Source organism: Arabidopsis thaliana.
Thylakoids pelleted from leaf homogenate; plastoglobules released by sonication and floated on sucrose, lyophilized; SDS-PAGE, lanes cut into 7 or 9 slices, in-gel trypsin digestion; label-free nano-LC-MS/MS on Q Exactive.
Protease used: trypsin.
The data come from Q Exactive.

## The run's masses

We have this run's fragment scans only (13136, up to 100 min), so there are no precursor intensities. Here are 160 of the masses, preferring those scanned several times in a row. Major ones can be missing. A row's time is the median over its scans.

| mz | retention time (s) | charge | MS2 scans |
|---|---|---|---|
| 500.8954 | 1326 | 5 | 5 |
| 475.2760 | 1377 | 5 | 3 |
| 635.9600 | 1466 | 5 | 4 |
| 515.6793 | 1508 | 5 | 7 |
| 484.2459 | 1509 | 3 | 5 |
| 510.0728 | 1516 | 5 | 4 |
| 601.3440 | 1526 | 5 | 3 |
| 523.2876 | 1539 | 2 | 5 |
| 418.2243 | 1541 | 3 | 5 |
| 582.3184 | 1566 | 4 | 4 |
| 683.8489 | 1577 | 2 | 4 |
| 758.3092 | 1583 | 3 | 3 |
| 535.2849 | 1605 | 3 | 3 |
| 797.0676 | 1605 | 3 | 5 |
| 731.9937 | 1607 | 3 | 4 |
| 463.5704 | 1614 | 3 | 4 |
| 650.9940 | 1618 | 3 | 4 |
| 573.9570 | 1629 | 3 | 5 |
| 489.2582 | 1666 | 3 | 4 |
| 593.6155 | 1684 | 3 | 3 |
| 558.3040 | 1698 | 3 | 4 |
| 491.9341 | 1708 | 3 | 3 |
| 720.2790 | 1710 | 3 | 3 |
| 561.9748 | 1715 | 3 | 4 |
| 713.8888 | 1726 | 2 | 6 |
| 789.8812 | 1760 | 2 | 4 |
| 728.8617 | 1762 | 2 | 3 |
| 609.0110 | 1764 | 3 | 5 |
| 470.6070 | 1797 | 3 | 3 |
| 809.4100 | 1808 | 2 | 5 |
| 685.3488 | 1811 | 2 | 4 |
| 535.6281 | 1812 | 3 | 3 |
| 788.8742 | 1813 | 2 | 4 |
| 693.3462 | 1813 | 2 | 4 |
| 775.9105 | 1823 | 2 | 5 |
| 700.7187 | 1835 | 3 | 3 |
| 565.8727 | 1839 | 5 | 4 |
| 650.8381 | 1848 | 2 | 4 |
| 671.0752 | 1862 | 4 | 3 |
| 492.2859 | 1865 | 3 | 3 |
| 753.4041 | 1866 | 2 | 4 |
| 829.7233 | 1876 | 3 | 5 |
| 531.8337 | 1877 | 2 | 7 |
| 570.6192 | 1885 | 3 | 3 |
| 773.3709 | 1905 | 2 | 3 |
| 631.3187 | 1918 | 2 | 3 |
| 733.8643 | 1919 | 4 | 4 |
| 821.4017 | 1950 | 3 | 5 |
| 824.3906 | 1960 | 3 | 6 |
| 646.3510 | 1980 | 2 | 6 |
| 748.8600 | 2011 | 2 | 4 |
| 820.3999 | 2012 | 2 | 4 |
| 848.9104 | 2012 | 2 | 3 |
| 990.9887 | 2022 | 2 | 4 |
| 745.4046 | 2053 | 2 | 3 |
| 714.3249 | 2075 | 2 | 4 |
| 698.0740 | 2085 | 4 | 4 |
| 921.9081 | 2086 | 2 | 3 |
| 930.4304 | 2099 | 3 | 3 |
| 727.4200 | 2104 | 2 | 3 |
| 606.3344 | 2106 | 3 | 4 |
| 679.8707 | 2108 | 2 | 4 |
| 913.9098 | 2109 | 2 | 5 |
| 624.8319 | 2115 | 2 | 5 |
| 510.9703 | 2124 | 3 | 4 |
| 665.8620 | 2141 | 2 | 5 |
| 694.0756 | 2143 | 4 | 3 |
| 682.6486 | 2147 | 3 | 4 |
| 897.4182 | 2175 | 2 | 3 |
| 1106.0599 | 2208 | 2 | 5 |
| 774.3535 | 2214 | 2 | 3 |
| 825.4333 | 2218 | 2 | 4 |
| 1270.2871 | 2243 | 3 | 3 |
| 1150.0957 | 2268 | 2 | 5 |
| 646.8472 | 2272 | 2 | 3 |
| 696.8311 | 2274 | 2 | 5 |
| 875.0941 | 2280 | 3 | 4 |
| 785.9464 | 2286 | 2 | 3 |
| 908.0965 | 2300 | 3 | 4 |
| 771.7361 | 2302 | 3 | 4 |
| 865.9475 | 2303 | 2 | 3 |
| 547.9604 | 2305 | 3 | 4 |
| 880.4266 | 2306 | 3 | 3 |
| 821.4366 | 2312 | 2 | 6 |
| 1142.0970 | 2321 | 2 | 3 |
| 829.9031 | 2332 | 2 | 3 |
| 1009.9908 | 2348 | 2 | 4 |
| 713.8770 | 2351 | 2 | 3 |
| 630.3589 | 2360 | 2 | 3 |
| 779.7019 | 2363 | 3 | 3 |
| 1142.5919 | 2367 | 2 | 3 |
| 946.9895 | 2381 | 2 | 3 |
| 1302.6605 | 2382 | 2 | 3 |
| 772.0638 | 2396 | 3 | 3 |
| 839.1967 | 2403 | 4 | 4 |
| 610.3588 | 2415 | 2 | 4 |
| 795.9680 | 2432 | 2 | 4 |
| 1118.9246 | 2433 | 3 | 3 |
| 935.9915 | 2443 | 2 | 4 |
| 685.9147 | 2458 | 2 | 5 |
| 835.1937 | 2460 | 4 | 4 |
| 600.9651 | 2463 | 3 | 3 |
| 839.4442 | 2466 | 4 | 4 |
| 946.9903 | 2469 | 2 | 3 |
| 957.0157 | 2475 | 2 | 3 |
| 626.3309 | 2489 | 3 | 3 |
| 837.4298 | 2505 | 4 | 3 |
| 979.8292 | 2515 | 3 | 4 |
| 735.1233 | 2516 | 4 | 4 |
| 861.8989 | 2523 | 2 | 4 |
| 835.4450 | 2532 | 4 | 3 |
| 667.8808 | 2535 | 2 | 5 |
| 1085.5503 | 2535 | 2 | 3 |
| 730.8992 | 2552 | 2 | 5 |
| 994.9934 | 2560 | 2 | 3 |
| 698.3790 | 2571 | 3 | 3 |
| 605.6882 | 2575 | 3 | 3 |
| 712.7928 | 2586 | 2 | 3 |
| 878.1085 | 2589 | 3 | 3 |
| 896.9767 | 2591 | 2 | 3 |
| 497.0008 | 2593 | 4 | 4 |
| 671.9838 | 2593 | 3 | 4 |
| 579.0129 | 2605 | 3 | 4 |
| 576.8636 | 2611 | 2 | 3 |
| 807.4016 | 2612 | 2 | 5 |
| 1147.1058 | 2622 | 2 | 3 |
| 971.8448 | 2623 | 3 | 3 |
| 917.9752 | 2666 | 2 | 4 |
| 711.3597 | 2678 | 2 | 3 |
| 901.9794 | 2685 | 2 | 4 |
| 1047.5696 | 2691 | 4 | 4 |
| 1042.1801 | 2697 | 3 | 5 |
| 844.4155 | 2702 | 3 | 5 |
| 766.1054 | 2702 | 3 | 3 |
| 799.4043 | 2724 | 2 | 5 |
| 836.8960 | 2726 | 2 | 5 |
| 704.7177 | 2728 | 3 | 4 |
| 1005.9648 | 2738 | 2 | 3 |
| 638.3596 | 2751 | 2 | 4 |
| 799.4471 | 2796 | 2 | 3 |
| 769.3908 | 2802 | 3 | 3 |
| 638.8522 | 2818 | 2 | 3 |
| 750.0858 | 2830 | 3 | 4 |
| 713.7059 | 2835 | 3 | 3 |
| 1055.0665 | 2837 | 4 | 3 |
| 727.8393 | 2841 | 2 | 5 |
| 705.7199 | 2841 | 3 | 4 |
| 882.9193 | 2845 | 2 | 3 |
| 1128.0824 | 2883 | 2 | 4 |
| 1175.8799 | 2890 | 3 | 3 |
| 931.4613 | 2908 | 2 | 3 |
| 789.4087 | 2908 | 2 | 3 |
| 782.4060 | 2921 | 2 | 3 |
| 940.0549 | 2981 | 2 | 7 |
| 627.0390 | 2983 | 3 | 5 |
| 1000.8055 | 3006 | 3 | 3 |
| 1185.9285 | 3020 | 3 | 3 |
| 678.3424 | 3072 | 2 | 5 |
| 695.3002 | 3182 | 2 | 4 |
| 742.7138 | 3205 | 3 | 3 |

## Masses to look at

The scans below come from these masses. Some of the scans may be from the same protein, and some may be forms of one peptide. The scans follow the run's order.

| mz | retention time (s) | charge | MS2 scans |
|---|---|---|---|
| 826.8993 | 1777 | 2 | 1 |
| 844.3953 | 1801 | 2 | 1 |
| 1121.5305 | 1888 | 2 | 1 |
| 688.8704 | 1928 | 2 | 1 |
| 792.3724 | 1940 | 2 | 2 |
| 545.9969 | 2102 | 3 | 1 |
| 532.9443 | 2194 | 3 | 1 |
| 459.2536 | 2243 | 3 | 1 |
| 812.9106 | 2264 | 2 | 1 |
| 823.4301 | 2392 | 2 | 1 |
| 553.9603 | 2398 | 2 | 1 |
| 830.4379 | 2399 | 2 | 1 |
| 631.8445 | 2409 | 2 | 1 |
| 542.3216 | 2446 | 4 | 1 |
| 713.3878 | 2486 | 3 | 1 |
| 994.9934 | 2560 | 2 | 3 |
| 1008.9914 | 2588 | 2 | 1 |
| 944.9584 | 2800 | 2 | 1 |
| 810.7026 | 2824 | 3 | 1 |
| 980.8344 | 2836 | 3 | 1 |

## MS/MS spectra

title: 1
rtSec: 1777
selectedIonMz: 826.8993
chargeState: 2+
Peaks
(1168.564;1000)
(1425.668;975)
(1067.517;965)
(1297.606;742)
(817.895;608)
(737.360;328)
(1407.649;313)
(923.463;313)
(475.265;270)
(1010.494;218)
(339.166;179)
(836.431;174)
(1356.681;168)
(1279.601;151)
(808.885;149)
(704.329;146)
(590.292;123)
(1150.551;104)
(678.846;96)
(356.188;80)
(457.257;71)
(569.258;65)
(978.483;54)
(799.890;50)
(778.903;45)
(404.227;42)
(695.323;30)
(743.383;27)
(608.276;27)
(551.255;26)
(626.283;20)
Fragment ions: b3-NH3 (339.17), y3 (404.23), y4-H2O (457.26), y4 (475.27), b5-NH3 (569.26), y5 (590.29), b6-NH3 (626.28), y13-H2O(2+) (704.33), y6 (737.36), precursor-H2O(2+) (817.90), y7 (836.43), y8 (923.46), y9 (1010.49), y10 (1067.52), y11-H2O (1150.55), y11 (1168.56), y12-H2O (1279.60), y12 (1297.61), y13-H2O (1407.65), y13 (1425.67)
Rank 1: QVQETGSSVFDATQR
ID confidence: almost certain, 99%

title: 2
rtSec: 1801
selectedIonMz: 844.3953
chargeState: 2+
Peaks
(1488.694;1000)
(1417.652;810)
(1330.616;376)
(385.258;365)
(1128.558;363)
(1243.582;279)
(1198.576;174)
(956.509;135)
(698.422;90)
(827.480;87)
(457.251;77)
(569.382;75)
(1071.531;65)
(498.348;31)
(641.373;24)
Fragment ions: y3 (385.26), y4 (498.35), y5 (569.38), y6 (698.42), y8 (956.51), y9 (1071.53), y10 (1128.56), y11 (1243.58), y12 (1330.62), y13 (1417.65), y14 (1488.69)
Rank 1: AQASSDGDEEEAIPLR
ID confidence: almost certain, 99%

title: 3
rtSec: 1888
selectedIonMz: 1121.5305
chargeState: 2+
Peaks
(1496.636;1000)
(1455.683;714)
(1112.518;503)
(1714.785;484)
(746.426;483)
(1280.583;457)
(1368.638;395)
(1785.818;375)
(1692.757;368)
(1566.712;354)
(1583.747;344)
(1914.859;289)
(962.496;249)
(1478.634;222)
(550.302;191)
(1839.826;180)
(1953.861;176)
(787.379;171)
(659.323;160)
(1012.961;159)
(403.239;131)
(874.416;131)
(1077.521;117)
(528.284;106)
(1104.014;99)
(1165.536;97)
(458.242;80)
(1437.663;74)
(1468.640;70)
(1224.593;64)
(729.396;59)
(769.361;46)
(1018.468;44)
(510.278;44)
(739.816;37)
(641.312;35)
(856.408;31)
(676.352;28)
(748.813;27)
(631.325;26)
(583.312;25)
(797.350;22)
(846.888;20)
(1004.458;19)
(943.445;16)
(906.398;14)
Fragment ions: int. PVFN (458.24), b5 (528.28), y5 (550.30), a6 (631.33), y12(2+) (641.31), b6 (659.32), y7-NH3 (729.40), b14-H2O(2+) (739.82), y7 (746.43), b14(2+) (748.81), b7-H2O (769.36), b7 (787.38), b15(2+) (797.35), b16(2+) (846.89), b8-H2O (856.41), b8 (874.42), b9-H2O (943.45), y9 (962.50), b19-NH3(2+) (1004.46), b19(2+) (1012.96), b10 (1018.47), y10 (1077.52), precursor-H2O(2+) (1112.52), b11 (1165.54), y11 (1224.59), y13 (1368.64), y14-H2O (1437.66), y14 (1455.68), a14 (1468.64), b14-H2O (1478.63), b14 (1496.64), y15-NH3 (1566.71), y15 (1583.75), b16 (1692.76), y16 (1714.79), y17 (1785.82), b17 (1839.83), y18 (1914.86), b18 (1953.86)
Rank 1: KAQEAMQSSGFDSEPVFNAAK
ID confidence: almost certain, 99%

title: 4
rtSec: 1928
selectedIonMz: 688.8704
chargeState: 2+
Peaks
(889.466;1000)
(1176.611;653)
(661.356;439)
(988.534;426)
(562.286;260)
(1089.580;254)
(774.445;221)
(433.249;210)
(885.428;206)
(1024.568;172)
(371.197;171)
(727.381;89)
Fragment ions: b4-H2O (371.20), y5 (562.29), y6 (661.36), y7 (774.45), y8 (889.47), y9 (988.53), y10 (1089.58), y11 (1176.61)
Rank 1: SLSTVDIVEAQSK
ID confidence: almost certain, 99%

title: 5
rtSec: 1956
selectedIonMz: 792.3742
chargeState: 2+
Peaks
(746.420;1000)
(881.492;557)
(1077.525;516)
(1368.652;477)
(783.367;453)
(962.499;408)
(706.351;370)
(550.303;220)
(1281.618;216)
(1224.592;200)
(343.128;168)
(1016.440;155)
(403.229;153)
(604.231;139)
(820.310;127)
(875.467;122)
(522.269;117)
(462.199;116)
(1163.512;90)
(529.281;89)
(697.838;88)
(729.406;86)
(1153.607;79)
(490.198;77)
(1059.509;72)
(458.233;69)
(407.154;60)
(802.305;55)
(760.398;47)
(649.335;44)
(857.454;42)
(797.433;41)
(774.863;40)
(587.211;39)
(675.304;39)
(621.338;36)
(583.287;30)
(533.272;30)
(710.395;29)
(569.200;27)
Against scan 3, this peptide measures about 658.31 Da lighter. Recurring here: scan 3's y5, y7, y9, y10, y11 and y13.
Fragment ions: b4-NH3 (343.13), y4 (403.23), b5-NH3 (490.20), int. PVFNA (529.28), y5-NH3 (533.27), y5 (550.30), y7 (746.42), precursor-H2O(2+) (783.37), b8-H2O (820.31), y8-H2O (857.45), y8 (875.47), y9 (962.50), b10-H2O (1016.44), y10-H2O (1059.51), y10 (1077.53), b11-H2O (1163.51), y11 (1224.59), y12 (1281.62), y13 (1368.65)
Rank 1: QSSGFDSEPVFNAAK
ID confidence: almost certain, 99%

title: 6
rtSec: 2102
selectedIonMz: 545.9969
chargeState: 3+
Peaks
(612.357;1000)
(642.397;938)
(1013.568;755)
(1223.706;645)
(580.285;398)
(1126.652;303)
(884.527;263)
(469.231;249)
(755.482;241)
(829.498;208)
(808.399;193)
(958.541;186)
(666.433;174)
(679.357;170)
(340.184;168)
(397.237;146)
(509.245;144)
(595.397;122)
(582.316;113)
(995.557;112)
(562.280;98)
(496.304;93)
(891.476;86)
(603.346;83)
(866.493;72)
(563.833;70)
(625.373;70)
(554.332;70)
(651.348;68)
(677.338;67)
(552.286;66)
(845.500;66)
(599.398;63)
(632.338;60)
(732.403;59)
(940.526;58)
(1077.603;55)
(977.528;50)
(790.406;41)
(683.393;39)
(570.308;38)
Fragment ions: int. PLEE (469.23), y9(2+) (563.83), int. PLEEL (582.32), y10-H2O(2+) (603.35), y10(2+) (612.36), y5-NH3 (625.37), y5 (642.40), y6 (755.48), y7 (884.53), y8-H2O (995.56), y8 (1013.57), y9 (1126.65), y10 (1223.71)
Rank 1: VISIPLEELPNK[Carbamidomethyl]VK
ID confidence: less likely, 35%

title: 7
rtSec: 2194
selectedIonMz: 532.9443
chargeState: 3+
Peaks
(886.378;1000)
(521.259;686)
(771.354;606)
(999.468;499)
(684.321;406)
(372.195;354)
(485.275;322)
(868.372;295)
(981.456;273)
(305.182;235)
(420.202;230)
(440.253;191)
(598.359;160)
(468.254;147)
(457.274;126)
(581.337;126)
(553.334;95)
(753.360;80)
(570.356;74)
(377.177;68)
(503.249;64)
Fragment ions: y3 (305.18), b4 (372.20), y7-H2O(2+) (377.18), b5-NH3 (468.25), b5 (485.28), y5-H2O (503.25), y5 (521.26), b6-NH3 (581.34), b6 (598.36), y6 (684.32), y7 (771.35), y8-H2O (868.37), y8 (886.38), y9-H2O (981.46), y9 (999.47)
Rank 1: GSNIIILDSYTDSAK
ID confidence: almost certain, 99%

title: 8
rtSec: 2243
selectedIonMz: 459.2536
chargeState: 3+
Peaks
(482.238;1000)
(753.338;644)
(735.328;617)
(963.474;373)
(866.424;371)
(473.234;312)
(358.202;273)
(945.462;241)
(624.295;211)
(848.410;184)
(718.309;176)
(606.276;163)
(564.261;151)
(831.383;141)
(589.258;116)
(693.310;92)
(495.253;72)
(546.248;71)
Fragment ions: y8-H2O(2+) (473.23), y8(2+) (482.24), y5-H2O (606.28), y5 (624.30), y6-H2O (735.33), y6 (753.34), y7-H2O (848.41), y7 (866.42), y8-H2O (945.46), y8 (963.47)
Rank 1: VISIPLEELPNK with an aluminium ion in place of three protons (+23.958 Da) (unlocalised)
ID confidence: about even, 40%

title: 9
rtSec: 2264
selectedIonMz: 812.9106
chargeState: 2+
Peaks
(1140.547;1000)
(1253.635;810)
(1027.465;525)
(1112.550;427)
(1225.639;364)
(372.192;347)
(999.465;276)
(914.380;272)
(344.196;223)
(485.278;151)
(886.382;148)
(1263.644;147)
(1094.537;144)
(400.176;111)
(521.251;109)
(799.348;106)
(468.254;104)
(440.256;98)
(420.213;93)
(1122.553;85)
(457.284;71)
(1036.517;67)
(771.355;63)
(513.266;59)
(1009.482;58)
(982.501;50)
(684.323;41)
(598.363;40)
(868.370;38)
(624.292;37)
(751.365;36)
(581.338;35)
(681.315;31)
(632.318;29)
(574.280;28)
Compared with scan 7, the neutral mass is about 28.00 Da heavier. Shared peaks include scan 7's b4, b5, b6, y5 and y6. Moved by the same mass: scan 7's y7 to 799.35, y8 to 914.38, y9 to 1027.47.
Fragment ions: a4 (344.20), b4 (372.19), y7(2+) (400.18), y4 (420.21), a5 (457.28), b5-NH3 (468.25), b5 (485.28), y5 (521.25), b6-NH3 (581.34), b6 (598.36), y6 (684.32), y7 (799.35), y8 (914.38), y9 (1027.47), y10-H2O (1122.55), y10 (1140.55), y11 (1253.64)
Rank 1: GSNIIILDS[Formyl]YTDSAK
ID confidence: more likely than not, 70%

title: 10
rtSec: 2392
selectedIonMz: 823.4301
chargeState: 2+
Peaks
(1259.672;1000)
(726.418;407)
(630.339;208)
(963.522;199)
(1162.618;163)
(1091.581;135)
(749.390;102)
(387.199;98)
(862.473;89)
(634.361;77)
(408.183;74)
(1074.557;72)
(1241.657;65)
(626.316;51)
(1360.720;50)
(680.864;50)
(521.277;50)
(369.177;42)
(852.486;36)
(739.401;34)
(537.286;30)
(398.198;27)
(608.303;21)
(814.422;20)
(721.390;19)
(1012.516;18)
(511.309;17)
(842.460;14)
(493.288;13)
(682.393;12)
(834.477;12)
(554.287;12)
Fragment ions: b4-H2O (369.18), y4 (521.28), y9-H2O(2+) (537.29), int. PAQTLD (626.32), y11(2+) (630.34), y5 (634.36), y12(2+) (680.86), y6 (749.39), precursor-H2O(2+) (814.42), y7 (862.47), y8 (963.52), y9-NH3 (1074.56), y9 (1091.58), y10 (1162.62), y11-H2O (1241.66), y11 (1259.67), y12 (1360.72)
Rank 1: GDLTPAQTLDLLC[Carbamidomethyl]TK
ID confidence: almost certain, 99%

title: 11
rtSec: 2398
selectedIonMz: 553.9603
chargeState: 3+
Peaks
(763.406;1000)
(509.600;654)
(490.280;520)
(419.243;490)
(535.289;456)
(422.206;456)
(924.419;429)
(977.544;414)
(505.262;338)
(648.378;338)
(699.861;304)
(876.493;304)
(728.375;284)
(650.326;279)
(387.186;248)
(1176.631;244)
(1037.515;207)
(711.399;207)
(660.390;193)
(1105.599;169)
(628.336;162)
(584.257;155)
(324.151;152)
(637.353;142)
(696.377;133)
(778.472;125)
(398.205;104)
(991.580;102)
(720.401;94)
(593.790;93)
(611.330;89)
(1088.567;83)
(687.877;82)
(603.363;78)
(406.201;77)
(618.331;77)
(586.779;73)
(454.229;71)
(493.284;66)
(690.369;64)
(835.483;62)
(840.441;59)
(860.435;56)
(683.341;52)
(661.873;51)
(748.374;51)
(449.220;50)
Relative to scan 10, the neutral mass is about 14.01 Da heavier. Shifted by that mass: that scan's y4 to 535.29, y5 to 648.38, y6 to 763.41, y7 to 876.49, y8 to 977.54.
Fragment ions: b4 (387.19), int. TPAQ (398.21), y3 (422.21), y4 (535.29), y11-H2O(2+) (628.34), y11(2+) (637.35), y5 (648.38), b7 (683.34), y12(2+) (687.88), y6 (763.41), y7 (876.49), y8 (977.54), y9-NH3 (1088.57), y9 (1105.60), y10 (1176.63)
Rank 1: GDLTPAQTLDLLC[Propionamide]TK
ID confidence: more likely than not, 75%

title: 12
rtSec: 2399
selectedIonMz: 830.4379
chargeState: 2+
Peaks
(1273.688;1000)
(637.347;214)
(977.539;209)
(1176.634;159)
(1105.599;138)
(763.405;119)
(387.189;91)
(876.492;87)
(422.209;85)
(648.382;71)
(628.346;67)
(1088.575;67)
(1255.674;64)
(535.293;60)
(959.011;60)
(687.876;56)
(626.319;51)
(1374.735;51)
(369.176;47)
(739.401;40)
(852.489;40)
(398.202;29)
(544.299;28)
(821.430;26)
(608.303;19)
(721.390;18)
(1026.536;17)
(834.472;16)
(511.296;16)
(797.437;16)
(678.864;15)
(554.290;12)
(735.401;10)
Compared with scan 10, the neutral mass is about 14.02 Da heavier. Moved by the same mass: scan 10's y4 to 535.29, y5 to 648.38, y6 to 763.41, y7 to 876.49, y8 to 977.54.
Fragment ions: b4-H2O (369.18), b4 (387.19), int. TPAQ (398.20), y3 (422.21), y4 (535.29), y9-H2O(2+) (544.30), int. PAQTLD (626.32), y11-H2O(2+) (628.35), y11(2+) (637.35), y5 (648.38), y12-H2O(2+) (678.86), y12(2+) (687.88), y6 (763.41), precursor-H2O(2+) (821.43), y7 (876.49), y8 (977.54), y9-NH3 (1088.58), y9 (1105.60), y10 (1176.63), y11-H2O (1255.67), y11 (1273.69), y12 (1374.74)
Rank 1: GDLTPAQTLDLLC[Propionamide]TK
ID confidence: more likely than not, 75%

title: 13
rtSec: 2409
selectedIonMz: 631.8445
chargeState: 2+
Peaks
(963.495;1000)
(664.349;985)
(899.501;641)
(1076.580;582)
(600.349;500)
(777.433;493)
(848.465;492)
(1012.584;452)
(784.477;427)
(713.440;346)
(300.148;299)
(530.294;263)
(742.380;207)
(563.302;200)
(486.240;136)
Fragment ions: y4 (563.30), y5-CH4SO (600.35), y5 (664.35), y6 (777.43), y7 (848.47), y8-CH4SO (899.50), y8 (963.50), y9-CH4SO (1012.58), y9 (1076.58)
Rank 1: SVLDAITQM[Oxidation]IR
ID confidence: almost certain, 99%

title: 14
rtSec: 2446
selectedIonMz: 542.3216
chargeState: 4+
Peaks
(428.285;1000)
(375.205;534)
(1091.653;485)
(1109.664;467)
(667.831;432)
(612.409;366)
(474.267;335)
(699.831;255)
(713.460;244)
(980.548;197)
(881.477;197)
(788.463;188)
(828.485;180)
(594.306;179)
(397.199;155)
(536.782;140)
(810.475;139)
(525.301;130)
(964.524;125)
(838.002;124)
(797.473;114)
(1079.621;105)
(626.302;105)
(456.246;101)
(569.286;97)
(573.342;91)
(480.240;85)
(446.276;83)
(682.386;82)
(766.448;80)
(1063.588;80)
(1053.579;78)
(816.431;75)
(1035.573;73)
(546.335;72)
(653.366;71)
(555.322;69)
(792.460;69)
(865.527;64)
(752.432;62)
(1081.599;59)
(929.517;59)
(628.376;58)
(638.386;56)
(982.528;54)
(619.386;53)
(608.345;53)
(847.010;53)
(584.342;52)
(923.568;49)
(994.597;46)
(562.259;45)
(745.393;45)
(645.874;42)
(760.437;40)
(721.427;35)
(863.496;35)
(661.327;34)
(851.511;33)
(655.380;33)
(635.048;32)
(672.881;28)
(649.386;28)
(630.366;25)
Fragment ions: b3 (375.21), y4 (428.29), a4 (446.28), b4 (474.27), y11-H2O(2+) (546.34), b5-H2O (555.32), b5 (573.34), y6 (612.41), y12(2+) (619.39), b6 (630.37), y7 (713.46), b7 (745.39), y15-NH3(2+) (760.44), y16-H2O(2+) (788.46), y16(2+) (797.47), y8-H2O (810.48), b8 (816.43), y8 (828.49), y17-H2O(2+) (838.00), y17(2+) (847.01), y9-H2O (923.57), b9 (929.52), y10-H2O (994.60), y11-H2O (1091.65), y11 (1109.66)
Rank 1: VFQVVGDALKPALDTALPIAK
ID confidence: almost certain, 99%

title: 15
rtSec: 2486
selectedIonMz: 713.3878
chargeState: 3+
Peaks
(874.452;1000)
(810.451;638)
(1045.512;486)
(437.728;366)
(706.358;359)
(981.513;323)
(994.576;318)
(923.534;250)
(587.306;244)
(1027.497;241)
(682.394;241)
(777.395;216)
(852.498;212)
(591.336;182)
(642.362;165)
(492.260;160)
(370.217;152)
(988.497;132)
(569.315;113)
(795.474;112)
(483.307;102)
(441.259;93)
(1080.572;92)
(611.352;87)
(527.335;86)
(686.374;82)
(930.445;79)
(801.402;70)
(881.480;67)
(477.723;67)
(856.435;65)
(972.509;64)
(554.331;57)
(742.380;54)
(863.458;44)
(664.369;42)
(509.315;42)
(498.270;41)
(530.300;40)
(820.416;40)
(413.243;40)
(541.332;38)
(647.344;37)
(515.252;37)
Fragment ions: y8(2+) (437.73), y4 (492.26), y5-CH4SO (527.34), b7 (554.33), y5 (591.34), b8 (611.35), y6-CH4SO (642.36), b9 (682.39), y6 (706.36), y7 (777.40), b10 (795.47), y8-CH4SO (810.45), b11 (852.50), y8-H2O (856.44), y8 (874.45), b12 (923.53), y10-CH4SO (981.51), y9 (988.50), b13 (994.58), y10-H2O (1027.50), y10 (1045.51)
Rank 1: IGAGAIAGAIGAAVGNPADVAM[Oxidation]VR
ID confidence: almost certain, 99%
Likely also present: VYALDAVFDNPEDVPEDVK (3+), giving y5 (587.31), y6 (686.37), y7 (801.40), y8 (930.45)

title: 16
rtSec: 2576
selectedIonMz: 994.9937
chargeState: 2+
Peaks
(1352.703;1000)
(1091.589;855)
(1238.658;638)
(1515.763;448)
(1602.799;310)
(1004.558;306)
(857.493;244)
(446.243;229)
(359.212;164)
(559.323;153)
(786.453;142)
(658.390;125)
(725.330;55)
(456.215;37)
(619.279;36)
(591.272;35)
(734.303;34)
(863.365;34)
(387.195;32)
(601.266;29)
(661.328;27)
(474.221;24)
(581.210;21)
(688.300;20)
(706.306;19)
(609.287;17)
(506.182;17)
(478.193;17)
Fragment ions: y3 (359.21), b4 (387.20), y4 (446.24), b5-H2O (456.22), b5 (474.22), y5 (559.32), b6-H2O (619.28), y6 (658.39), b7-NH3 (734.30), y7 (786.45), y8 (857.49), y9 (1004.56), y10 (1091.59), y11 (1238.66), y12 (1352.70), y13 (1515.76), y14 (1602.80)
Rank 1: LGTDSYNFSFAQVLSPSR
ID confidence: almost certain, 99%

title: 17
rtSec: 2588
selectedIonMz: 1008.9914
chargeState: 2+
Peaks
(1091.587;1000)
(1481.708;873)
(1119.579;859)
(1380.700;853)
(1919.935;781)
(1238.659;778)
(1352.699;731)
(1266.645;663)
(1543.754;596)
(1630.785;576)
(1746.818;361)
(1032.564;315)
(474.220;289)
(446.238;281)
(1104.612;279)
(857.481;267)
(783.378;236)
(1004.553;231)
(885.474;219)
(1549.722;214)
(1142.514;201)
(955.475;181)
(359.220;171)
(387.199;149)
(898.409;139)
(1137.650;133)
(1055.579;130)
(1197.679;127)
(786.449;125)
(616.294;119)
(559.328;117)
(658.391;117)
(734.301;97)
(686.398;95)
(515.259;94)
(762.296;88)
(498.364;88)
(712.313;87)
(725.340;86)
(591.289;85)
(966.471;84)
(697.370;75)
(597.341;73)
Relative to scan 16, this peptide measures about 28.00 Da heavier. Recurring here: that scan's b5, y4, y5, y6, y7, y8 and y9. Shifted by that mass: scan 16's y10 to 1119.58, y11 to 1266.65, y12 to 1380.70, y13 to 1543.75, y14 to 1630.79.
Fragment ions: y4 (446.24), b5 (474.22), y5 (559.33), y6 (658.39), b7-NH3 (734.30), y7 (786.45), y8 (857.48), b8 (898.41), y9 (1004.55), y10 (1119.58), y11 (1266.65), y12 (1380.70), y13 (1543.75), y14 (1630.79)
Rank 1: LGTDSYNFS[Formyl]FAQVLSPSR
ID confidence: highly likely, 90%

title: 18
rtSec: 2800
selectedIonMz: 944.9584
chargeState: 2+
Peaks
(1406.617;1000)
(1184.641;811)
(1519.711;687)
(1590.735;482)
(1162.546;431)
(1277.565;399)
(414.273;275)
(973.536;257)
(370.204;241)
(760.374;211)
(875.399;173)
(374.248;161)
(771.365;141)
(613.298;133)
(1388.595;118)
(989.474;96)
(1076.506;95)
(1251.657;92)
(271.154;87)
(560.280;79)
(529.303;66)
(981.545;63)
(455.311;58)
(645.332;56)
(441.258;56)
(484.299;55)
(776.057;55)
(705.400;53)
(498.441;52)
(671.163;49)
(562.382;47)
Fragment ions: b5 (370.20), y5 (613.30), y6 (760.37), y7 (875.40), y10 (1162.55), y11 (1277.57), y12-H2O (1388.60), y12 (1406.62), y13 (1519.71), y14 (1590.74)
Rank 1: GVAAAIEDSSIDFGDFFK
ID confidence: highly likely, 90%

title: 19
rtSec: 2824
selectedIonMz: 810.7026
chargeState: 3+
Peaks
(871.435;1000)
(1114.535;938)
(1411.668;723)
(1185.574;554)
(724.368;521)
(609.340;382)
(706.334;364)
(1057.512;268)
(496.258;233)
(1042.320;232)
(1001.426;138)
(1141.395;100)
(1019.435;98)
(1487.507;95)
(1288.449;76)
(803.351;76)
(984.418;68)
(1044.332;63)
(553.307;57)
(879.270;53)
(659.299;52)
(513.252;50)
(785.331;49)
Fragment ions: y4 (496.26), y5 (609.34), b7 (659.30), y12(2+) (706.33), y6 (724.37), b9-H2O (785.33), b9 (803.35), y7 (871.44), b11-H2O (1001.43), b11 (1019.44), y8 (1057.51), y9 (1114.54), y10 (1185.57), y12 (1411.67)
Rank 1: DLSASGQGSSEPEAGWFDLFSSR
ID confidence: highly likely, 90%

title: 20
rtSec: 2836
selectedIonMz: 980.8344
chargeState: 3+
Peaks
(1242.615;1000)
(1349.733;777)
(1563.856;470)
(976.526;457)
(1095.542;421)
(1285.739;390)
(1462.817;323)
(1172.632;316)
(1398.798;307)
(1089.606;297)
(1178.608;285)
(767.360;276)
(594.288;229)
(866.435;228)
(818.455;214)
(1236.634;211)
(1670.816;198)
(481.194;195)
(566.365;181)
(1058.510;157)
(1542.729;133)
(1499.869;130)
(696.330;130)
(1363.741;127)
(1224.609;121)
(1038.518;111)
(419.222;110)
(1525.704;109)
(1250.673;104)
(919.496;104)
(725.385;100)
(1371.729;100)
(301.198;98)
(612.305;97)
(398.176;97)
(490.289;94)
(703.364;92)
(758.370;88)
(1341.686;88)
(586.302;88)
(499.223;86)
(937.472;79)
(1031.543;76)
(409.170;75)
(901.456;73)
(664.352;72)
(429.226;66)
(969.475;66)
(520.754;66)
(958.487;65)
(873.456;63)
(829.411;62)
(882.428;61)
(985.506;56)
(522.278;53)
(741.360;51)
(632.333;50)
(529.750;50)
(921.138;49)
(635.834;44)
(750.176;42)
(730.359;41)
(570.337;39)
Fragment ions: y3 (409.17), y6-CH4SO (632.33), y6 (696.33), y7-CH4SO (703.36), b8-NH3 (741.36), b8 (758.37), y7 (767.36), b9 (829.41), y8 (866.44), b10-H2O (882.43), y9 (937.47), b11-H2O (969.48), y11-CH4SO (1031.54), y10 (1038.52), b12 (1058.51), y11 (1095.54), y12-CH4SO (1178.61), y12-H2O (1224.61), y12 (1242.62), y13 (1341.69), y15-NH3 (1525.70), y15 (1542.73), y17 (1670.82)
Rank 1: SAGIQSDVAASALVGASNVFGTAVASSLM[Oxidation]DK
ID confidence: highly likely, 90%
Likely also present: DPNATIIM[Oxidation]LGTGTGIAPFR (2+), giving b6 (612.31), b7 (725.39), y8 (818.46), y10 (976.53), b9 (985.51), y11 (1089.61), y13 (1349.73), y14 (1462.82), y15 (1563.86)

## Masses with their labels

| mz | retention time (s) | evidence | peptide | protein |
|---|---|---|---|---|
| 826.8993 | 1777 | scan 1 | QVQETGSSVFDATQR | CAS |
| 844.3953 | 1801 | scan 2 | AQASSDGDEEEAIPLR | At5g16150 |
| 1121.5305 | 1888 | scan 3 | KAQEAMQSSGFDSEPVFNAAK | CAS |
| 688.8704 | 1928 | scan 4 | SLSTVDIVEAQSK | ndhA |
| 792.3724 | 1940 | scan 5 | QSSGFDSEPVFNAAK | CAS |
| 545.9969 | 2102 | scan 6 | VISIPLEELPNK[Carbamidomethyl]VK (only a guess) | CAS, if the peptide is right |
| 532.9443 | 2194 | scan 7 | GSNIIILDSYTDSAK | CAS |
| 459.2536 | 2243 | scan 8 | VISIPLEELPNK with an aluminium ion in place of three protons (+23.958 Da) (unlocalised) (only a guess) | CAS, if the peptide is right |
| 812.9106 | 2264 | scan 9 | GSNIIILDS[Formyl]YTDSAK (uncertain) | CAS, if the peptide is right |
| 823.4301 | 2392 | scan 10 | GDLTPAQTLDLLC[Carbamidomethyl]TK | CAS |
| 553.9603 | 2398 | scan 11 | GDLTPAQTLDLLC[Propionamide]TK (uncertain) | CAS, if the peptide is right |
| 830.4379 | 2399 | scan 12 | GDLTPAQTLDLLC[Propionamide]TK (uncertain) | CAS, if the peptide is right |
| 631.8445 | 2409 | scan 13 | SVLDAITQM[Oxidation]IR | PUMP5 |
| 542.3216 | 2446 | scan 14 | VFQVVGDALKPALDTALPIAK | CAS |
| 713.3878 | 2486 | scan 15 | IGAGAIAGAIGAAVGNPADVAM[Oxidation]VR | PUMP5 |
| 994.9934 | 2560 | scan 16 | LGTDSYNFSFAQVLSPSR | CAS |
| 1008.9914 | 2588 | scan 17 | LGTDSYNFS[Formyl]FAQVLSPSR | CAS |
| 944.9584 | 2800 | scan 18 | GVAAAIEDSSIDFGDFFK | SCY1 |
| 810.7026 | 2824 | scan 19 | DLSASGQGSSEPEAGWFDLFSSR | At5g16150 |
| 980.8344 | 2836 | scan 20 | SAGIQSDVAASALVGASNVFGTAVASSLM[Oxidation]DK | At5g16150 |

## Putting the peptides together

- Scans 1, 3, 5, 7, 10, 14, 16 and 17: 7 peptides of Calcium sensing receptor, chloroplastic (CAS, Q9FN48). These scans cover residues 79-114, 134-154, 219-233, 302-316 and 348-365 of its 387 residues. Scans 6, 8, 9, 11 and 12 may belong here too.
- Scans 2, 19 and 20: 3 peptides of Plastidic glucose transporter 4 (At5g16150, Q56ZZ7). These scans cover residues 81-96, 319-341 and 374-404 of its 546 residues.
- Scans 13 and 15: 2 peptides of Mitochondrial uncoupling protein 5 (PUMP5, Q9SJY5). These scans cover residues 123-146 and 163-173 of its 313 residues.